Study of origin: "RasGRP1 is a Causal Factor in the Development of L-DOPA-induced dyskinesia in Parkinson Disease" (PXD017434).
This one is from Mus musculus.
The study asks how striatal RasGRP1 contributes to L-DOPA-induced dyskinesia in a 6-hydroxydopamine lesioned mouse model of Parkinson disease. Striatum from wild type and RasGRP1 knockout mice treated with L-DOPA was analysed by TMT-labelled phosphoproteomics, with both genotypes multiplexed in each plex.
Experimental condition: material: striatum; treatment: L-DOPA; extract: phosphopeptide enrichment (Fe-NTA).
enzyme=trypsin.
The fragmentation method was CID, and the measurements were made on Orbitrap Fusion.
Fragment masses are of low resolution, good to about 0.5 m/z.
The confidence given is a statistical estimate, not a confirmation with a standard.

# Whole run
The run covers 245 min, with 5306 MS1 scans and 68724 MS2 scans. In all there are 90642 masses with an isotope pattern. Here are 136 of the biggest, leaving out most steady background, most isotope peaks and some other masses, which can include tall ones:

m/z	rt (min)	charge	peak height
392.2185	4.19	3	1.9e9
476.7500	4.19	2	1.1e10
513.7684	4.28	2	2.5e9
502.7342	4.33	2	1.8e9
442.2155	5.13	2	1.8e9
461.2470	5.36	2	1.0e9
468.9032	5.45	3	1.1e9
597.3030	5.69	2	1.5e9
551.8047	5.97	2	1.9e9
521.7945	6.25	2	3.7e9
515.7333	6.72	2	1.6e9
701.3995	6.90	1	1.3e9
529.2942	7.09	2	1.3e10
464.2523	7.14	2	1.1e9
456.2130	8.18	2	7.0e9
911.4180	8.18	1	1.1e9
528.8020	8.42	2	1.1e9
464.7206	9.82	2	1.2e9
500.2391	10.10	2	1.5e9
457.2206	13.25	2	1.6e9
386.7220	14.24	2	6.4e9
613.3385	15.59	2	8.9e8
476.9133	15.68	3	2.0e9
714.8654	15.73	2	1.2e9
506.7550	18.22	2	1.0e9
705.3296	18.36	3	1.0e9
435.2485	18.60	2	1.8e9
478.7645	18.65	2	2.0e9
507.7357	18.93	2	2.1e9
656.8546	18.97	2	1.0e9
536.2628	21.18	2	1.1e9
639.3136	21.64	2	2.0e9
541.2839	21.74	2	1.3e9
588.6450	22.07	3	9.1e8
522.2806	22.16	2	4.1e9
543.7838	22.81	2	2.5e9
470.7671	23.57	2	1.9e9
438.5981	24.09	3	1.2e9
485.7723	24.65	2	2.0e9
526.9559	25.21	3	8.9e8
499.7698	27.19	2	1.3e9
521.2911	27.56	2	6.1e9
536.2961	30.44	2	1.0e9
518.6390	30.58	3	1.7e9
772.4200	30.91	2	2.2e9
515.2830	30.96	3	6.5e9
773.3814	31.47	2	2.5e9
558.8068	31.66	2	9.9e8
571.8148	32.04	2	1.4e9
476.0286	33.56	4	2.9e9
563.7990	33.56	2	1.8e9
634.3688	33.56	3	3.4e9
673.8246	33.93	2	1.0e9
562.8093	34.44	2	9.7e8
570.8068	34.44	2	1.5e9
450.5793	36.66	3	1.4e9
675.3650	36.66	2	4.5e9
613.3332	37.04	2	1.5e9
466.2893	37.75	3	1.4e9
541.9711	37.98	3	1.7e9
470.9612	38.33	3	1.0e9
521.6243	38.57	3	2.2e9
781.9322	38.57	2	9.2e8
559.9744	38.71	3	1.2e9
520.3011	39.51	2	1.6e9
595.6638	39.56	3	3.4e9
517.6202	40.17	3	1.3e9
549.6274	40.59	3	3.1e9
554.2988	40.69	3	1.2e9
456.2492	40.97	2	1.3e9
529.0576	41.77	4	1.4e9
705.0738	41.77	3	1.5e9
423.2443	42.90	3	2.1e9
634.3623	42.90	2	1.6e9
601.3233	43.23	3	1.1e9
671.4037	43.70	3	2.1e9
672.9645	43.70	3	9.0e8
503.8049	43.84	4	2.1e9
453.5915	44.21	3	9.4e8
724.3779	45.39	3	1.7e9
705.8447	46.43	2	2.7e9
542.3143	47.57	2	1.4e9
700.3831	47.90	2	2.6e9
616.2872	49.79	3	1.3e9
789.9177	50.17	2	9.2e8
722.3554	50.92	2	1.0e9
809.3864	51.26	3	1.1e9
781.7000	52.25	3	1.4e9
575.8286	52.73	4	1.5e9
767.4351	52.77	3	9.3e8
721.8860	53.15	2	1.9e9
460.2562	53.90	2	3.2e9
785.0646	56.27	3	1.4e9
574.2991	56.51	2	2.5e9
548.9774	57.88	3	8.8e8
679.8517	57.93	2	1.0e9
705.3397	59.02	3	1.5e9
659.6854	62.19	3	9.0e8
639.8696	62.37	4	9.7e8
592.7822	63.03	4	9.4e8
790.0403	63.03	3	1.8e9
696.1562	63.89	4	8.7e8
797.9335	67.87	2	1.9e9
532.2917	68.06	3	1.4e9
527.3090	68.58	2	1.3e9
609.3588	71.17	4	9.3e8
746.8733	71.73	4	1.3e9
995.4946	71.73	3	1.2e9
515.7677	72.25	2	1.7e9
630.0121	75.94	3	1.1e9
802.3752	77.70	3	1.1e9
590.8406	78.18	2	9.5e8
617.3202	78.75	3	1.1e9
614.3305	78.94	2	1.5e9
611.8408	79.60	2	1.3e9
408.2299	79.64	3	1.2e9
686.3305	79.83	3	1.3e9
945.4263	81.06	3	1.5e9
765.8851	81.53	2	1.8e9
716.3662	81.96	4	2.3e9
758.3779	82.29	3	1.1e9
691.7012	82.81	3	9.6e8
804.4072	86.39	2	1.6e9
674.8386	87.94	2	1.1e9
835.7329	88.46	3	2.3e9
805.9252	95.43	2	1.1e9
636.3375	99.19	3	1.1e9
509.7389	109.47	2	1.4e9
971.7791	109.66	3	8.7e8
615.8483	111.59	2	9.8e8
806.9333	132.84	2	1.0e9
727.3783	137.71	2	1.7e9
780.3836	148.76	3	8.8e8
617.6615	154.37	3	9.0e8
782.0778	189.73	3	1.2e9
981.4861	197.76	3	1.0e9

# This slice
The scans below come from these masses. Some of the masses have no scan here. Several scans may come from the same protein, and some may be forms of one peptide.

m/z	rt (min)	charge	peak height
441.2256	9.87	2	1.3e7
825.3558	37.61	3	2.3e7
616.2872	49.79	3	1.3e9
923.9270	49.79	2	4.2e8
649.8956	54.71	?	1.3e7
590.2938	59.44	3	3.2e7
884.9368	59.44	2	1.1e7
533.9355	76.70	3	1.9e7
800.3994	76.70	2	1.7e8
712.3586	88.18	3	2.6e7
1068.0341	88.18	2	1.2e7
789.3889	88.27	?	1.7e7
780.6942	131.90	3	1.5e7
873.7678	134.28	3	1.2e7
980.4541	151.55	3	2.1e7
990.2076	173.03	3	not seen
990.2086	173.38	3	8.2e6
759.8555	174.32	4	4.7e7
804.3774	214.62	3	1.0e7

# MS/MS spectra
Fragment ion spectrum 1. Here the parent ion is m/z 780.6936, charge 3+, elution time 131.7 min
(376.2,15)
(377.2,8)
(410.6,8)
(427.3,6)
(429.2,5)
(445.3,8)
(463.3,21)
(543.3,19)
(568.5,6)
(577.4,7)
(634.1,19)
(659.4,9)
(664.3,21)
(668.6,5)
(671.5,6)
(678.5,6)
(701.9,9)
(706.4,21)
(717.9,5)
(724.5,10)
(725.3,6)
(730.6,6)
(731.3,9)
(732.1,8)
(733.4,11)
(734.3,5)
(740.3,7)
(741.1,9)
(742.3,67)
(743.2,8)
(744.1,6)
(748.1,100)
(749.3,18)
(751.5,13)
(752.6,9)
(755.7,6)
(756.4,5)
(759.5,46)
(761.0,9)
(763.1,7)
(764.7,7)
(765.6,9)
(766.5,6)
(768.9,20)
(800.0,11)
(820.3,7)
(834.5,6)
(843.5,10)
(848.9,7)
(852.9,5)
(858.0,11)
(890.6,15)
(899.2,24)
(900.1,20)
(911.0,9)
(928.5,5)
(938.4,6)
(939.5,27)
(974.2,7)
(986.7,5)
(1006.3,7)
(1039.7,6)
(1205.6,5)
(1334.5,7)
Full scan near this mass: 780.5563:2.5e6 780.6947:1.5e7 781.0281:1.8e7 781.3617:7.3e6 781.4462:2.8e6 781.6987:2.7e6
Peptide matches:
- [+229.1629]-FAESLPSDEEGENY[+79.9663]SK[+229.1629], probability 0.55
- [+229.1629]-FAESLPSDEEGENYS[+79.9663]K[+229.1629], probability 0.40
Positional isomers that this scan does not fully resolve.
From: Proenkephalin-A (Penk, P22005)
Fragment assignments (first sequence):
759.5,b5-H2O
939.5,b14 2+
706.4,y3
664.3,b4
463.3,y2
376.2,y1
761.0,b12 2+
445.3,y2-H2O
410.6,y4 2+
1006.3,y6
1334.5,b10
820.3,y4
577.4,b3
1205.6,b9

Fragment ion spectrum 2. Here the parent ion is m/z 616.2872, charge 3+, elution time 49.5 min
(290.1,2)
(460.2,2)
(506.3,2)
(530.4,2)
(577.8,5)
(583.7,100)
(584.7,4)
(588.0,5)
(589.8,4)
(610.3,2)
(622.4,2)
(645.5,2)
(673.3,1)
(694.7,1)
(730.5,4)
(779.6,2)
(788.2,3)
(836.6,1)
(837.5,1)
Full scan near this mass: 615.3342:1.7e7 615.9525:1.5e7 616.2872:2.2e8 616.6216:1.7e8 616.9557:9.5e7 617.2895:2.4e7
Peptide matches:
- [+229.1629]-DDLK[+229.1629]EDS[+79.9663]SEDR, probability 0.95
From: Brevican core protein (Bcan, Q61361)
Fragment assignments:
583.7,parent-H3PO4 3+
588.0,b6 2+
730.5,b9-H3PO4 2+
788.2,y6
460.2,b2
290.1,y2
645.5,y9-H3PO4 2+
673.3,y5

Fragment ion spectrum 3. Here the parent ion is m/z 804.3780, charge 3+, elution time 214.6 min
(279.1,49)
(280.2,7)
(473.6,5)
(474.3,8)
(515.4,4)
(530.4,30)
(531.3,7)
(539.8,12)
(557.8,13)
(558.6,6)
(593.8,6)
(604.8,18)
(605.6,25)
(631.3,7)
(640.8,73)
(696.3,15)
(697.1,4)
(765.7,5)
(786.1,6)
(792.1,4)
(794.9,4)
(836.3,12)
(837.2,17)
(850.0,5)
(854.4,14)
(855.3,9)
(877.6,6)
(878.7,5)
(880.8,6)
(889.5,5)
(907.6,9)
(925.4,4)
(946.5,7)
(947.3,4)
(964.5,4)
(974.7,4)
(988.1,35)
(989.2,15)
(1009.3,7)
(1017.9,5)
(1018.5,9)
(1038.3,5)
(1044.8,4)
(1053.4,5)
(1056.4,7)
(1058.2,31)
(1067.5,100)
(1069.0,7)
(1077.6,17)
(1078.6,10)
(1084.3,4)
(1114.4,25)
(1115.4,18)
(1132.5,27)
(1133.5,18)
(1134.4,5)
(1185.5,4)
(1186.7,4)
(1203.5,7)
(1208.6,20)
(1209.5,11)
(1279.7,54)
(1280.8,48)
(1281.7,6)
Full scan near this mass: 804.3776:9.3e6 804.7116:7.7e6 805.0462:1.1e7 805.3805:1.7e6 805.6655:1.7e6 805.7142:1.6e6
Peptide matches:
- [+229.1629]-LGDFGSASIMAPANS[+79.9663]FVGTPY, probability 0.85
- [+229.1629]-LGDFGSASIMAPANSFVGT[+79.9663]PY, probability 0.05
Positional isomers that this scan does not fully resolve.
From: Isoform 2 of Serine/threonine-protein kinase TAO2 (Taok2, Q6ZQ29-2) (or a close relative)
Fragment assignments (first sequence):
1067.5,b19 2+
640.8,b11 2+
1279.7,b11
279.1,y2
1280.8,b11 M+1
988.1,b17 2+
1058.2,b19-H2O 2+
1132.5,y10
1114.4,y10-H2O
1208.6,b10
1115.4,y10-H2O M+1
604.8,b10 2+
1133.5,y10 M+1
1077.6,b9
1209.5,b10 M+1
1078.6,b9 M+1
631.3,b11-H2O 2+
1203.5,y11
877.6,b7
889.5,b16-H3PO4 2+
1185.5,y11-H2O
515.4,b3
1186.7,y11-H2O M+1
964.5,b8

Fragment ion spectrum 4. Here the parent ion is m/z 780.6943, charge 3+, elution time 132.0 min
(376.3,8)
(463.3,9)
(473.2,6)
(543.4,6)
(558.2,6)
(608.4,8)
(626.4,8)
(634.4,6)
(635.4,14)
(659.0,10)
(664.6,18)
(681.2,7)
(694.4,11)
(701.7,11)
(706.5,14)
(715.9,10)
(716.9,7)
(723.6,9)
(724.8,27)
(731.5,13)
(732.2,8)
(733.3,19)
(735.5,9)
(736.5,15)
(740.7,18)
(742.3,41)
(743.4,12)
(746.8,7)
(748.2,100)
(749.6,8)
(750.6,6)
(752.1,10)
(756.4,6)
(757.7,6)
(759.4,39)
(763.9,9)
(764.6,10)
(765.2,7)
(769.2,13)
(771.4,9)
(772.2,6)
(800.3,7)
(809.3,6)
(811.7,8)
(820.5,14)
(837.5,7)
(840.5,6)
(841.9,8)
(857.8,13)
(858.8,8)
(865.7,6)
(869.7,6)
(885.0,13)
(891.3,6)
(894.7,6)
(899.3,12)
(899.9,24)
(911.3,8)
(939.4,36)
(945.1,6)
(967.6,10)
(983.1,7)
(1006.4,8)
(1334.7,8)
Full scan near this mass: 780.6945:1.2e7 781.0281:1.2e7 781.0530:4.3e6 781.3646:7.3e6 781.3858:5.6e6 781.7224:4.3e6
Peptide matches:
- [+229.1629]-FAES[+79.9663]LPSDEEGENYSK[+229.1629], probability 0.70
- [+229.1629]-FAESLPS[+79.9663]DEEGENYSK[+229.1629], probability 0.20
Positional isomers that this scan does not fully resolve.
From: Proenkephalin-A (Penk, P22005)
Fragment assignments (first sequence):
748.2,parent-H3PO4 3+
742.3,y11 2+
759.4,b5-H3PO4
939.4,b14 2+
733.3,y11-H2O 2+
740.7,y4
736.5,b11 2+
857.8,b13 2+
752.1,b12-H3PO4 2+
659.0,b10-H3PO4 2+
463.3,y2
626.4,y3
376.3,y1
608.4,y3-H2O
869.7,y5
634.4,b9-H2O 2+

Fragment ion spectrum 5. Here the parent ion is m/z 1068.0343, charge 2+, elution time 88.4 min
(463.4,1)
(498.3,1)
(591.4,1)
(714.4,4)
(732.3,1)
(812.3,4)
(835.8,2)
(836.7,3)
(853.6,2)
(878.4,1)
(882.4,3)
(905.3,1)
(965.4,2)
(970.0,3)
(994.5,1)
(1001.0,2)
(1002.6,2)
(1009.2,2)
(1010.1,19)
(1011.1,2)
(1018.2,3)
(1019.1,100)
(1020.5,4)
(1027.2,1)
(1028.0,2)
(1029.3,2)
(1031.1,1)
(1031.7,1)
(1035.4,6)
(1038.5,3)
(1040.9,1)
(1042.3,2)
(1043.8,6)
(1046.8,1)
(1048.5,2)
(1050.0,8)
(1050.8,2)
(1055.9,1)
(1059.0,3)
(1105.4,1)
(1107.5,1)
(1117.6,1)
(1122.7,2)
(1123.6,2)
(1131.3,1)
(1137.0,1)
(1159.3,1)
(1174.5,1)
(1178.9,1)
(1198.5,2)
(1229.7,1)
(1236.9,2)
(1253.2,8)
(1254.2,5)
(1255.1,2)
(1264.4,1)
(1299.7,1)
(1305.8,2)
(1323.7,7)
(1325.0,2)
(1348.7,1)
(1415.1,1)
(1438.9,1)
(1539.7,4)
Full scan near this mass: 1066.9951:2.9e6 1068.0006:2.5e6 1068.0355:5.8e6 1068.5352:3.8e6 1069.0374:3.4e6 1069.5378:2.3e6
Peptide matches:
- [+229.1629]-AQS[+79.9663]TDSLGTSSSLQSK[+229.1629], probability 0.90
- [+229.1629]-AQST[+79.9663]DSLGTSSSLQSK[+229.1629], probability 0.05
Positional isomers that this scan does not fully resolve.
From: Rab GTPase-binding effector protein 1 (Rabep1, O35551)
Fragment assignments (first sequence):
1019.1,parent-H3PO4 2+
1323.7,y11
714.4,b5-H3PO4
812.3,b5
1539.7,y13
1059.0,parent-H2O 2+
882.4,b6-NH3
1123.6,y9
1305.8,y11-H2O
498.3,b3-H3PO4

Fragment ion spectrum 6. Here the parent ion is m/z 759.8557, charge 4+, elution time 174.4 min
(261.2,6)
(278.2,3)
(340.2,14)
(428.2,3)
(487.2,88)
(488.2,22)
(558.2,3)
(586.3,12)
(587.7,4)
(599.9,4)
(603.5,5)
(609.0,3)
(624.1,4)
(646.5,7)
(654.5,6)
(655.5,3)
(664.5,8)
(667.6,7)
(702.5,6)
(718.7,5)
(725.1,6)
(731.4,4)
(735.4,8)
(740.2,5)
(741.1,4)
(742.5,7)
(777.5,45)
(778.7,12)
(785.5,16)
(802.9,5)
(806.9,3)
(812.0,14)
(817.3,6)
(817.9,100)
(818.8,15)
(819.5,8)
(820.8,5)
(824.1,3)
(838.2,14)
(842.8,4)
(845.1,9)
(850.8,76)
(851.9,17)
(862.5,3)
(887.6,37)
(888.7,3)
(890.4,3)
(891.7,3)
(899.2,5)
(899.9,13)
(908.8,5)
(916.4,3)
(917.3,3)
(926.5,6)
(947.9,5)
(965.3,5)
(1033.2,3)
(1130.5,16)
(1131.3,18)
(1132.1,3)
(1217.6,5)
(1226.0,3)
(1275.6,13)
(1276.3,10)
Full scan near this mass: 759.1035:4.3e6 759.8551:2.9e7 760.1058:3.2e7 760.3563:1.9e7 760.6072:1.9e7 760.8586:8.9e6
Peptide matches:
- [+229.1629]-FAESLPSDEEGENYS[+79.9663]K[+229.1629]EVPEIE, probability 0.75
- [+229.1629]-FAESLPSDEEGENY[+79.9663]SK[+229.1629]EVPEIE, probability 0.15
Positional isomers that this scan does not fully resolve.
From: Proenkephalin-A (Penk, P22005)
Fragment assignments (first sequence):
817.9,b13 2+
487.2,y4
777.5,b5
488.2,y4 M+1
1130.5,y17 2+
1275.6,b18 2+ or b19-H3PO4 2+
899.9,b14 2+
778.7,b5 M+1
586.3,y5
664.5,b4
646.5,b4-H2O
261.2,y2
802.9,y12-H3PO4 2+
916.4,y13 2+
1033.2,y16-H3PO4 2+

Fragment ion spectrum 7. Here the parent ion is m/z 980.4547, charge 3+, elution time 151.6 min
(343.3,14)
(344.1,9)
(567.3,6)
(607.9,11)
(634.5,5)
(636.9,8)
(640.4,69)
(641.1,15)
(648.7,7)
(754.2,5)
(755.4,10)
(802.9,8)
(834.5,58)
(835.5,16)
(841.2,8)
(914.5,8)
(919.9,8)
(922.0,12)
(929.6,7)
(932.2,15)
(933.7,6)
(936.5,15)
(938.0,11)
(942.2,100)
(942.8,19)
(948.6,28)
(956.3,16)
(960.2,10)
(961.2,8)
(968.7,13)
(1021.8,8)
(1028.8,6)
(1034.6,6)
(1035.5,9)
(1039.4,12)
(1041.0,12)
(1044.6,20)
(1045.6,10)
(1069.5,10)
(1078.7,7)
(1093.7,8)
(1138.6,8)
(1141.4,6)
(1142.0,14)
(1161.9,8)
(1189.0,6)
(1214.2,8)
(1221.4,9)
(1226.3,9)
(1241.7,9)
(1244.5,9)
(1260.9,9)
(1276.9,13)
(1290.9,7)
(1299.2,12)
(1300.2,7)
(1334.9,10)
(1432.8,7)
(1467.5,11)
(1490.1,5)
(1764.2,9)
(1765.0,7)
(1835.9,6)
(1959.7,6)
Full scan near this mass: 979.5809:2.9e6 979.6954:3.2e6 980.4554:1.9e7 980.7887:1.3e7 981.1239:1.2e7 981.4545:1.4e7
Peptide matches:
- [+229.1629]-GAIYSIPISEDGGGGSST[+79.9663]PEDPAEAPR, probability 0.50
- [+229.1629]-GAIYSIPISEDGGGGSS[+79.9663]TPEDPAEAPR, probability 0.25
- [+229.1629]-GAIYSIPISEDGGGGS[+79.9663]STPEDPAEAPR, probability 0.15
Positional isomers that this scan does not fully resolve.
From: Brevican core protein (Bcan, Q61361)
Fragment assignments (first sequence):
640.4,y6
834.5,b6
948.6,y19 2+
835.5,b6 M+1
956.3,y20-H3PO4 2+
343.3,y3
1299.2,b24 2+
1334.9,b25 2+
755.4,y7
1260.9,b10
648.7,y13-H3PO4 2+
1432.8,b12
1141.4,b21-H2O 2+
1028.8,b19 2+
754.2,y15 2+
634.5,b4

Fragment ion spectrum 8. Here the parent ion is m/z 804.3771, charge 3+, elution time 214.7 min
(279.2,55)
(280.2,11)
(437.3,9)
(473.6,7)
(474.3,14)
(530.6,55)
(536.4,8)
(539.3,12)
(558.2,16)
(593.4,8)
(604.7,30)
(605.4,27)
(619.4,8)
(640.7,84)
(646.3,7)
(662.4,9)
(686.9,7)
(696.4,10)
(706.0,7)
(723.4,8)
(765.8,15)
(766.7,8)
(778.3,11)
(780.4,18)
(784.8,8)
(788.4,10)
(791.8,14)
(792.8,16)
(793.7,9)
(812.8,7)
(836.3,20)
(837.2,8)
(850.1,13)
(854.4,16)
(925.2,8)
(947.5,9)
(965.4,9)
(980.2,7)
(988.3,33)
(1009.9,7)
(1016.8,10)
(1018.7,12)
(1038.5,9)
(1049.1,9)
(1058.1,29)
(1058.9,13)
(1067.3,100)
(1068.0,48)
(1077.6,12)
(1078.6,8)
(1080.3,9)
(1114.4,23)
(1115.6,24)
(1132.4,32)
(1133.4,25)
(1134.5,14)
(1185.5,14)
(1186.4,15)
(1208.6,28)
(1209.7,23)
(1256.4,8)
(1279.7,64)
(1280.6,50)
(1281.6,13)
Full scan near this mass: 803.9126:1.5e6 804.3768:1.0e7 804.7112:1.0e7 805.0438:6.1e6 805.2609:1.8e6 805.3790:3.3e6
Same precursor as scan 3 and at about the same time. Recurring here: that scan's b10, b10 2+, b11, b11 2+, b17 2+, b19 2+, y2 and y10.
Peptide matches:
- [+229.1629]-LGDFGSASIMAPANS[+79.9663]FVGTPY, probability 0.80
- [+229.1629]-LGDFGSASIMAPANSFVGT[+79.9663]PY, probability 0.10
Positional isomers that this scan does not fully resolve.
From: Isoform 2 of Serine/threonine-protein kinase TAO2 (Taok2, Q6ZQ29-2) (or a close relative)
Fragment assignments (first sequence):
1067.3,b19 2+
640.7,b11 2+
1279.7,b11
279.2,y2
1280.6,b11 M+1
988.3,b17 2+
1132.4,y10
604.7,b10 2+
1058.1,b19-H2O 2+
1208.6,b10
1133.4,y10 M+1
1115.6,b20 2+
1209.7,b10 M+1
850.1,y7
1077.6,b9
788.4,b6-H2O
1016.8,b18 2+
437.3,y4
662.4,b4
536.4,y5
1078.6,b9 M+1

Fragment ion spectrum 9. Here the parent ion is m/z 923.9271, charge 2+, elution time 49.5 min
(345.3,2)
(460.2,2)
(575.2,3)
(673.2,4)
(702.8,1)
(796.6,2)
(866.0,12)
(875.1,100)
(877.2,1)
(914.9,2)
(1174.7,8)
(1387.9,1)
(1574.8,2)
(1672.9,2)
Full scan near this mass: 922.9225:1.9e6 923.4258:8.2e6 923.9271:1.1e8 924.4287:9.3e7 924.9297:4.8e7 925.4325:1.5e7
Peptide matches:
- [+229.1629]-DDLK[+229.1629]EDSS[+79.9663]EDR, probability 0.45
- [+229.1629]-DDLK[+229.1629]EDS[+79.9663]SEDR, probability 0.40
Positional isomers that this scan does not fully resolve.
From: Brevican core protein (Bcan, Q61361)
Fragment assignments (first sequence):
875.1,parent-H3PO4 2+
1174.7,b6
673.2,y5
575.2,y5-H3PO4
1672.9,b10
1574.8,b10-H3PO4
345.3,b1

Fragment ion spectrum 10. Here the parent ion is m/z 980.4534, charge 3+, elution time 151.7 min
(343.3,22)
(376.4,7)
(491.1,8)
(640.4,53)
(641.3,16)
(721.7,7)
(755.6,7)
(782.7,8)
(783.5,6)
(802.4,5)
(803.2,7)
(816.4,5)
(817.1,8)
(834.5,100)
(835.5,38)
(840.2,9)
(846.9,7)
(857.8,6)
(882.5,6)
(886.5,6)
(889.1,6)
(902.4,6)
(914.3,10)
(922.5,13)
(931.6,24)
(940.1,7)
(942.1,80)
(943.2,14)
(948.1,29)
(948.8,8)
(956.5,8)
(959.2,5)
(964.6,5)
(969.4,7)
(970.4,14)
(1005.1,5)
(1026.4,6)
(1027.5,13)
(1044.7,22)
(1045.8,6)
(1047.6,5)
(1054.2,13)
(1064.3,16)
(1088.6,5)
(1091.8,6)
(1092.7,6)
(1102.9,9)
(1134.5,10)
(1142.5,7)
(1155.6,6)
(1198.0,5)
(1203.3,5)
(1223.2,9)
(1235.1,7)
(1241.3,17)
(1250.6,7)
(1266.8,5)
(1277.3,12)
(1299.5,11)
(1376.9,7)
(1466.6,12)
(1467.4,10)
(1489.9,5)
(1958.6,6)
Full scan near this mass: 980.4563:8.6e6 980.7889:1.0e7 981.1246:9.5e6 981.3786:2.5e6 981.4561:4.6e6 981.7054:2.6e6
Peptide matches:
- [+229.1629]-GAIYSIPISEDGGGGSST[+79.9663]PEDPAEAPR, probability 0.70
- [+229.1629]-GAIYSIPISEDGGGGSS[+79.9663]TPEDPAEAPR, probability 0.15
- [+229.1629]-GAIYSIPISEDGGGGS[+79.9663]STPEDPAEAPR, probability 0.10
Positional isomers that this scan does not fully resolve.
From: Brevican core protein (Bcan, Q61361)
Fragment assignments (first sequence):
834.5,b6
640.4,y6
835.5,b6 M+1
948.1,parent-H3PO4 3+
931.6,b7
1044.7,b8
343.3,y3
641.3,y6 M+1
1299.5,b24 2+
840.2,y17 2+
782.7,y16 2+
1045.8,b8 M+1
1489.9,b13

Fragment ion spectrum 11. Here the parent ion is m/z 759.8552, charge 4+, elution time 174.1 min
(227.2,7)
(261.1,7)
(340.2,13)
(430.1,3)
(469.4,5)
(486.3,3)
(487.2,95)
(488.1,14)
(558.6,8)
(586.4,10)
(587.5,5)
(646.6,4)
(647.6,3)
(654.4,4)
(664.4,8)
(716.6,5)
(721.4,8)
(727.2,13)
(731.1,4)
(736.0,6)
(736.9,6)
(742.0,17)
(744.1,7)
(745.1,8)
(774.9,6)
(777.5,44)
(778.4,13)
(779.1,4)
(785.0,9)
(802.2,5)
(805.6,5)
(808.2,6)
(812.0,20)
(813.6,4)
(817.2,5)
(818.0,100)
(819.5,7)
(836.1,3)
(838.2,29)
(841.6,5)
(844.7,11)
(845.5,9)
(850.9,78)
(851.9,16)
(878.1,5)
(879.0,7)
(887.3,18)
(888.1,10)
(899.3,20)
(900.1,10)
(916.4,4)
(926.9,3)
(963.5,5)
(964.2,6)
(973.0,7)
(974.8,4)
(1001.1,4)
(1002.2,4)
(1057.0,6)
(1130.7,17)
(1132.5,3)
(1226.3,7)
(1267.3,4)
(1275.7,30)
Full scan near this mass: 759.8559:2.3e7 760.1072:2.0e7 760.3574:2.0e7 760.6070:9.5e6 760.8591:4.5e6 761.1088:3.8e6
Peptide matches:
- [+229.1629]-FAESLPSDEEGENYS[+79.9663]K[+229.1629]EVPEIE, probability 0.70
- [+229.1629]-FAESLPSDEEGENY[+79.9663]SK[+229.1629]EVPEIE, probability 0.20
Positional isomers that this scan does not fully resolve.
From: Proenkephalin-A (Penk, P22005)
Fragment assignments (first sequence):
818.0,b13 2+
487.2,y4
777.5,b5
1275.7,b18 2+
899.3,b14 2+
1130.7,y17 2+
488.1,y4 M+1
778.4,b5 M+1
586.4,y5
664.4,b4
261.1,y2
1226.3,b17 2+
587.5,y5 M+1
916.4,y13 2+

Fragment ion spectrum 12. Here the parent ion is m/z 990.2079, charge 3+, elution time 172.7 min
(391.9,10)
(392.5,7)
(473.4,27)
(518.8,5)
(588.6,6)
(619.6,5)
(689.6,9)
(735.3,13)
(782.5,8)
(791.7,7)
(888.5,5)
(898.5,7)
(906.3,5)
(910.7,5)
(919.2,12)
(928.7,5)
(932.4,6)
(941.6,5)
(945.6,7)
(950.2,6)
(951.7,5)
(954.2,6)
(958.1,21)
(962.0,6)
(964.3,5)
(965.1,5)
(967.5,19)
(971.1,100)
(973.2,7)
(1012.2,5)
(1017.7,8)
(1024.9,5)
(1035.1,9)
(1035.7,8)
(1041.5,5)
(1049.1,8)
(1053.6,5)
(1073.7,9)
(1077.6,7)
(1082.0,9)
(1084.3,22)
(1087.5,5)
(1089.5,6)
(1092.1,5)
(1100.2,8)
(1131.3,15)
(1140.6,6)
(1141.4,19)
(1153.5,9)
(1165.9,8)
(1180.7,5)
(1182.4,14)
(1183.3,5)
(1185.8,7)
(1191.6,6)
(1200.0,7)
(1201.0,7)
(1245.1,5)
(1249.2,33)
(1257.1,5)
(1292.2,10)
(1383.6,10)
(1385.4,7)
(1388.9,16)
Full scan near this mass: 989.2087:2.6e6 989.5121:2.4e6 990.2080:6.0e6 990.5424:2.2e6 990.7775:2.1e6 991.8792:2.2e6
Peptide matches:
- [+229.1629]-K[+229.1629]VSVSES[+79.9663]NVLLDEEVLTDPK[+229.1629], probability 0.35
- [+229.1629]-K[+229.1629]VSVSESNVLLDEEVLT[+79.9663]DPK[+229.1629], probability 0.25
- [+229.1629]-K[+229.1629]VSVS[+79.9663]ESNVLLDEEVLTDPK[+229.1629], probability 0.20
- [+229.1629]-K[+229.1629]VS[+79.9663]VSESNVLLDEEVLTDPK[+229.1629], probability 0.15
Positional isomers that this scan does not fully resolve.
From: Neurofibromin (Nf1, Q04690)
Fragment assignments (first sequence):
473.4,y2
1084.3,b15 2+
735.3,b9 2+
689.6,y4
1049.1,y16 2+
782.5,b10-H2O 2+
1200.0,b18-H3PO4 2+
1140.6,b16 2+

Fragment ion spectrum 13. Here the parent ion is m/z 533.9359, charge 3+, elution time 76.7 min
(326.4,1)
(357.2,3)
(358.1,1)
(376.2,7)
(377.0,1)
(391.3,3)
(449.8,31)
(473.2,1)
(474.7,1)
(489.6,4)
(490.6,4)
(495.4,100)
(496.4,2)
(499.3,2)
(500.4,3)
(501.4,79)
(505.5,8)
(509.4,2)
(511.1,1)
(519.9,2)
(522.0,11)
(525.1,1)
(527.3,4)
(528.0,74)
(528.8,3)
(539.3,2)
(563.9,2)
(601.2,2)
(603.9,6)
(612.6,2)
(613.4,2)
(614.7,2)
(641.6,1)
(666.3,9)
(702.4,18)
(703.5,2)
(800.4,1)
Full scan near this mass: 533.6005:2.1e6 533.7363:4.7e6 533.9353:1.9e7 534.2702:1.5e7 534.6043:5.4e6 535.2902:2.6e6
Peptide matches:
- [+229.1629]-ELETPS[+79.9663]EEK[+229.1629], probability 0.95
From: Brevican core protein (Bcan, Q61361)
Fragment assignments:
501.4,parent-H3PO4 3+
528.0,parent-H2O 3+
449.8,y5 2+
702.4,b4
505.5,y2
376.2,y1
603.9,b8-H2O 2+
391.3,b5-H2O 2+
500.4,y6 2+
563.9,b8-H3PO4 2+
539.3,b7-H2O 2+
601.2,b3

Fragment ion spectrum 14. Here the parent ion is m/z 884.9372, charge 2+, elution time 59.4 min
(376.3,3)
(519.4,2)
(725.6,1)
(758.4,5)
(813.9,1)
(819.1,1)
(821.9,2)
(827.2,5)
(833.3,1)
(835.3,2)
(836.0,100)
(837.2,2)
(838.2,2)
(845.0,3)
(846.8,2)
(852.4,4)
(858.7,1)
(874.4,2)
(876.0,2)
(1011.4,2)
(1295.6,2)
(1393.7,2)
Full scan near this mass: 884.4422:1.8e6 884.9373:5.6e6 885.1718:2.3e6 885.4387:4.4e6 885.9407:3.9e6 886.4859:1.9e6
Peptide matches:
- [+229.1629]-YGS[+79.9663]QEHPIGDK[+229.1629], probability 0.90
From: Ras GTPase-activating protein 3 (Rasa3, Q60790)
Fragment assignments:
836.0,parent-H3PO4 2+
758.4,y5
376.3,y1
1011.4,b6
1393.7,b10
519.4,b3-H3PO4
876.0,parent-H2O 2+
874.4,b5
1295.6,b10-H3PO4

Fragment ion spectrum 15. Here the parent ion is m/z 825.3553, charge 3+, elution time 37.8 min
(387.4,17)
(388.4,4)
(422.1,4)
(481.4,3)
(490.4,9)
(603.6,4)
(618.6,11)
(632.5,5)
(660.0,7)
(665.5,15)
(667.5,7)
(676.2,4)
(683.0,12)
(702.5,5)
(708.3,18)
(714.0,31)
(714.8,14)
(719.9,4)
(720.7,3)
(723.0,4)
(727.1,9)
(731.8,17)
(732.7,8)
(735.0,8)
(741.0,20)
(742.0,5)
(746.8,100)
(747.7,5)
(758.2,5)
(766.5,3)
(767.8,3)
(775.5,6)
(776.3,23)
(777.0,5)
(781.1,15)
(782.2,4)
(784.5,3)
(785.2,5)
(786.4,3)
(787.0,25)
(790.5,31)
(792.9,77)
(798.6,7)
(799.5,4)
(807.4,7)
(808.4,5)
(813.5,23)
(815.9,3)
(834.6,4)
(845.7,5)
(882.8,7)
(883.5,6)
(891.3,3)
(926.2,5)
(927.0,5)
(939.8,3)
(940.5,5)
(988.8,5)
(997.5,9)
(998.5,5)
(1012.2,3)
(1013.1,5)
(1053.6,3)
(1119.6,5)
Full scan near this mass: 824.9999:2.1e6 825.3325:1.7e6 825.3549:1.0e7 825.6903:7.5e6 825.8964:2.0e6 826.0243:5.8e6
Peptide matches:
- [+229.1629]-AK[+229.1629]DS[+79.9663]HQQESTNNDEDMS, probability 0.99
From: Proenkephalin-A (Penk, P22005)
Fragment assignments:
746.8,b15 3+
792.9,parent-H3PO4 3+
714.0,b15-H3PO4 3+
790.5,b16 3+
708.3,b14 3+
731.8,b8 2+
387.4,b3 2+
665.5,b13 3+
683.0,b8-H3PO4 2+
618.6,b7-H3PO4 2+
997.5,b13 2+
490.4,b5-H3PO4 2+
775.5,b9 2+
940.5,b4
777.0,b10-H3PO4 2+
1119.6,b15 2+
1013.1,b14-H3PO4 2+
767.8,y13 2+

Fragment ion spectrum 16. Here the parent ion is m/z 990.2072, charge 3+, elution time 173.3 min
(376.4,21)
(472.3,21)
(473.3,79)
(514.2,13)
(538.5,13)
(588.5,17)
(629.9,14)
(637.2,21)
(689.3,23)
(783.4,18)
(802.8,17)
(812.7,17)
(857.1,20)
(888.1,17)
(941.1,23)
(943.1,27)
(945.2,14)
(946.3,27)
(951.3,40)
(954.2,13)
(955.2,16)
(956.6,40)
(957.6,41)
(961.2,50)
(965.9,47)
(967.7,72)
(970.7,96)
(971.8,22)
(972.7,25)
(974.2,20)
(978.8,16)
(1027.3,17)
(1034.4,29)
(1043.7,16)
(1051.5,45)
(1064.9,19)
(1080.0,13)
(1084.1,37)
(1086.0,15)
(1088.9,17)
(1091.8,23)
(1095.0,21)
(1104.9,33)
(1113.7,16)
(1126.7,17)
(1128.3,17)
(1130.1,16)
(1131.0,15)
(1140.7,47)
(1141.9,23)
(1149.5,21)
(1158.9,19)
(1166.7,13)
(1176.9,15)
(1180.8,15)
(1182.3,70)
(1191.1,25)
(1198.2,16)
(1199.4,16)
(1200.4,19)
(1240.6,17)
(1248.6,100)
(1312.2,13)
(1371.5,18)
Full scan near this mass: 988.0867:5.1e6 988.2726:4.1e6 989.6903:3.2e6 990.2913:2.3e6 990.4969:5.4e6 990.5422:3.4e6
Peptide matches:
- [+229.1629]-K[+229.1629]VSVSES[+79.9663]NVLLDEEVLTDPK[+229.1629], probability 0.60
- [+229.1629]-K[+229.1629]VSVS[+79.9663]ESNVLLDEEVLTDPK[+229.1629], probability 0.20
- [+229.1629]-K[+229.1629]VS[+79.9663]VSESNVLLDEEVLTDPK[+229.1629], probability 0.15
Positional isomers that this scan does not fully resolve.
From: Neurofibromin (Nf1, Q04690)
Fragment assignments (first sequence):
1248.6,b18 2+ or b19-H3PO4 2+
473.3,y2
1182.3,b17-H2O 2+
961.2,b13-H2O 2+
1140.7,b16 2+
957.6,parent-H3PO4 3+
956.6,y15-H3PO4 2+
1084.1,b15 2+
1034.4,b14 2+
1191.1,b17 2+
941.1,y14 2+
1141.9,y18 2+ or b17-H3PO4 2+
1091.8,b16-H3PO4 2+
689.3,y4
376.4,y1
588.5,y3

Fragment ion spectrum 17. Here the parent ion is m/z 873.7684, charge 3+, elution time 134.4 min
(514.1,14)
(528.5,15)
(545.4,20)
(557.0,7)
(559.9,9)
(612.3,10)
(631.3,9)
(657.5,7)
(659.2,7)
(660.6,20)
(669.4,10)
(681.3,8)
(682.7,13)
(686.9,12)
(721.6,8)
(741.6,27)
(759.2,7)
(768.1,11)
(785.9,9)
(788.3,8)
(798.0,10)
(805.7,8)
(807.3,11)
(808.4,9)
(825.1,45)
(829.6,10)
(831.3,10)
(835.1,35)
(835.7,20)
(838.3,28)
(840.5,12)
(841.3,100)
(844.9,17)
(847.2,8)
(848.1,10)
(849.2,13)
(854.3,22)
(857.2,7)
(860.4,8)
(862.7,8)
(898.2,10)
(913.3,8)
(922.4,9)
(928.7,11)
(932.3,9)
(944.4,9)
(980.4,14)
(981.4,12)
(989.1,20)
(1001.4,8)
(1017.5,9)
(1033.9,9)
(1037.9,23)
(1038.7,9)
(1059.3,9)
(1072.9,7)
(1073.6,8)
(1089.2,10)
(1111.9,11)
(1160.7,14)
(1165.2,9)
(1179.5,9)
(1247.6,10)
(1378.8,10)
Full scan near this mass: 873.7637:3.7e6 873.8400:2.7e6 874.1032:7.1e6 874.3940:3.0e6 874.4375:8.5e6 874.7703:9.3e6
Peptide matches:
- [+229.1629]-K[+229.1629]GSMIS[+79.9663]VMSSEGNIDSPVSR, probability 0.65
- [+229.1629]-K[+229.1629]GS[+79.9663]MISVMSSEGNIDSPVSR, probability 0.20
Positional isomers that this scan does not fully resolve.
From: Neurofibromin (Nf1, Q04690)
Fragment assignments (first sequence):
841.3,parent-H3PO4 3+
660.6,y6
545.4,y5
528.5,y5-NH3 or y10-H2O 2+
1160.7,y11
686.9,b8 2+
1247.6,y12
829.6,b11-H2O 2+
1378.8,y13
944.4,y9
1073.6,y10
862.7,b4
1072.9,b16-H2O 2+

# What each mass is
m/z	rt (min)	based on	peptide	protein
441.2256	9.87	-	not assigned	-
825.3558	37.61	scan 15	[+229.1629]-AK[+229.1629]DS[+79.9663]HQQESTNNDEDMS	Penk
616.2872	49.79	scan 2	[+229.1629]-DDLK[+229.1629]EDS[+79.9663]SEDR	Bcan
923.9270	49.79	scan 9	[+229.1629]-DDLK[+229.1629]EDSS[+79.9663]EDR (site uncertain)	Bcan
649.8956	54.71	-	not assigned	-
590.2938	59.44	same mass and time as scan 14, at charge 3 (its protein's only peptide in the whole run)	[+229.1629]-YGS[+79.9663]QEHPIGDK[+229.1629]	Rasa3 (rests on one peptide)
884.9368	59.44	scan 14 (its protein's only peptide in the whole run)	[+229.1629]-YGS[+79.9663]QEHPIGDK[+229.1629]	Rasa3 (rests on one peptide)
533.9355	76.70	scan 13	[+229.1629]-ELETPS[+79.9663]EEK[+229.1629]	Bcan
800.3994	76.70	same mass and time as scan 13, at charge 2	[+229.1629]-ELETPS[+79.9663]EEK[+229.1629]	Bcan
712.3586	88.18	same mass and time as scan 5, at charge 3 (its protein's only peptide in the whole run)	[+229.1629]-AQS[+79.9663]TDSLGTSSSLQSK[+229.1629] (site uncertain)	Rabep1 (rests on one peptide)
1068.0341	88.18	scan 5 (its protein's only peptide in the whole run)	[+229.1629]-AQS[+79.9663]TDSLGTSSSLQSK[+229.1629] (site uncertain)	Rabep1 (rests on one peptide)
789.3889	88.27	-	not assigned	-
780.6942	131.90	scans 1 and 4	[+229.1629]-FAES[+79.9663]LPSDEEGENYSK[+229.1629] (site uncertain)	Penk
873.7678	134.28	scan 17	[+229.1629]-K[+229.1629]GSMIS[+79.9663]VMSSEGNIDSPVSR (site uncertain)	Nf1
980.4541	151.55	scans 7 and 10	[+229.1629]-GAIYSIPISEDGGGGSST[+79.9663]PEDPAEAPR (site uncertain)	Bcan
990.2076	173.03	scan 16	[+229.1629]-K[+229.1629]VSVSES[+79.9663]NVLLDEEVLTDPK[+229.1629] (site uncertain)	Nf1
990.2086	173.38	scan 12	[+229.1629]-K[+229.1629]VSVSES[+79.9663]NVLLDEEVLTDPK[+229.1629] (site uncertain)	Nf1
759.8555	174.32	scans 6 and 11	[+229.1629]-FAESLPSDEEGENYS[+79.9663]K[+229.1629]EVPEIE (site uncertain)	Penk
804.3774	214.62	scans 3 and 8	[+229.1629]-LGDFGSASIMAPANS[+79.9663]FVGTPY (site uncertain)	Taok2 (or a close relative)

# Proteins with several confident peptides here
- Scans 1, 4, 6, 11 and 15: 3 peptides of Proenkephalin-A (Penk, P22005). These scans cover residues 168-184 and 238-259 of its 268 residues.
- Scans 2, 7, 9, 10 and 13: 3 peptides of Brevican core protein (Bcan, Q61361). These scans cover residues 23-33, 398-424 and 582-590 of its 883 residues.
- Scans 12, 16 and 17: 2 peptides of Neurofibromin (Nf1, Q04690). These scans cover residues 876-895 and 2597-2616 of its 2841 residues.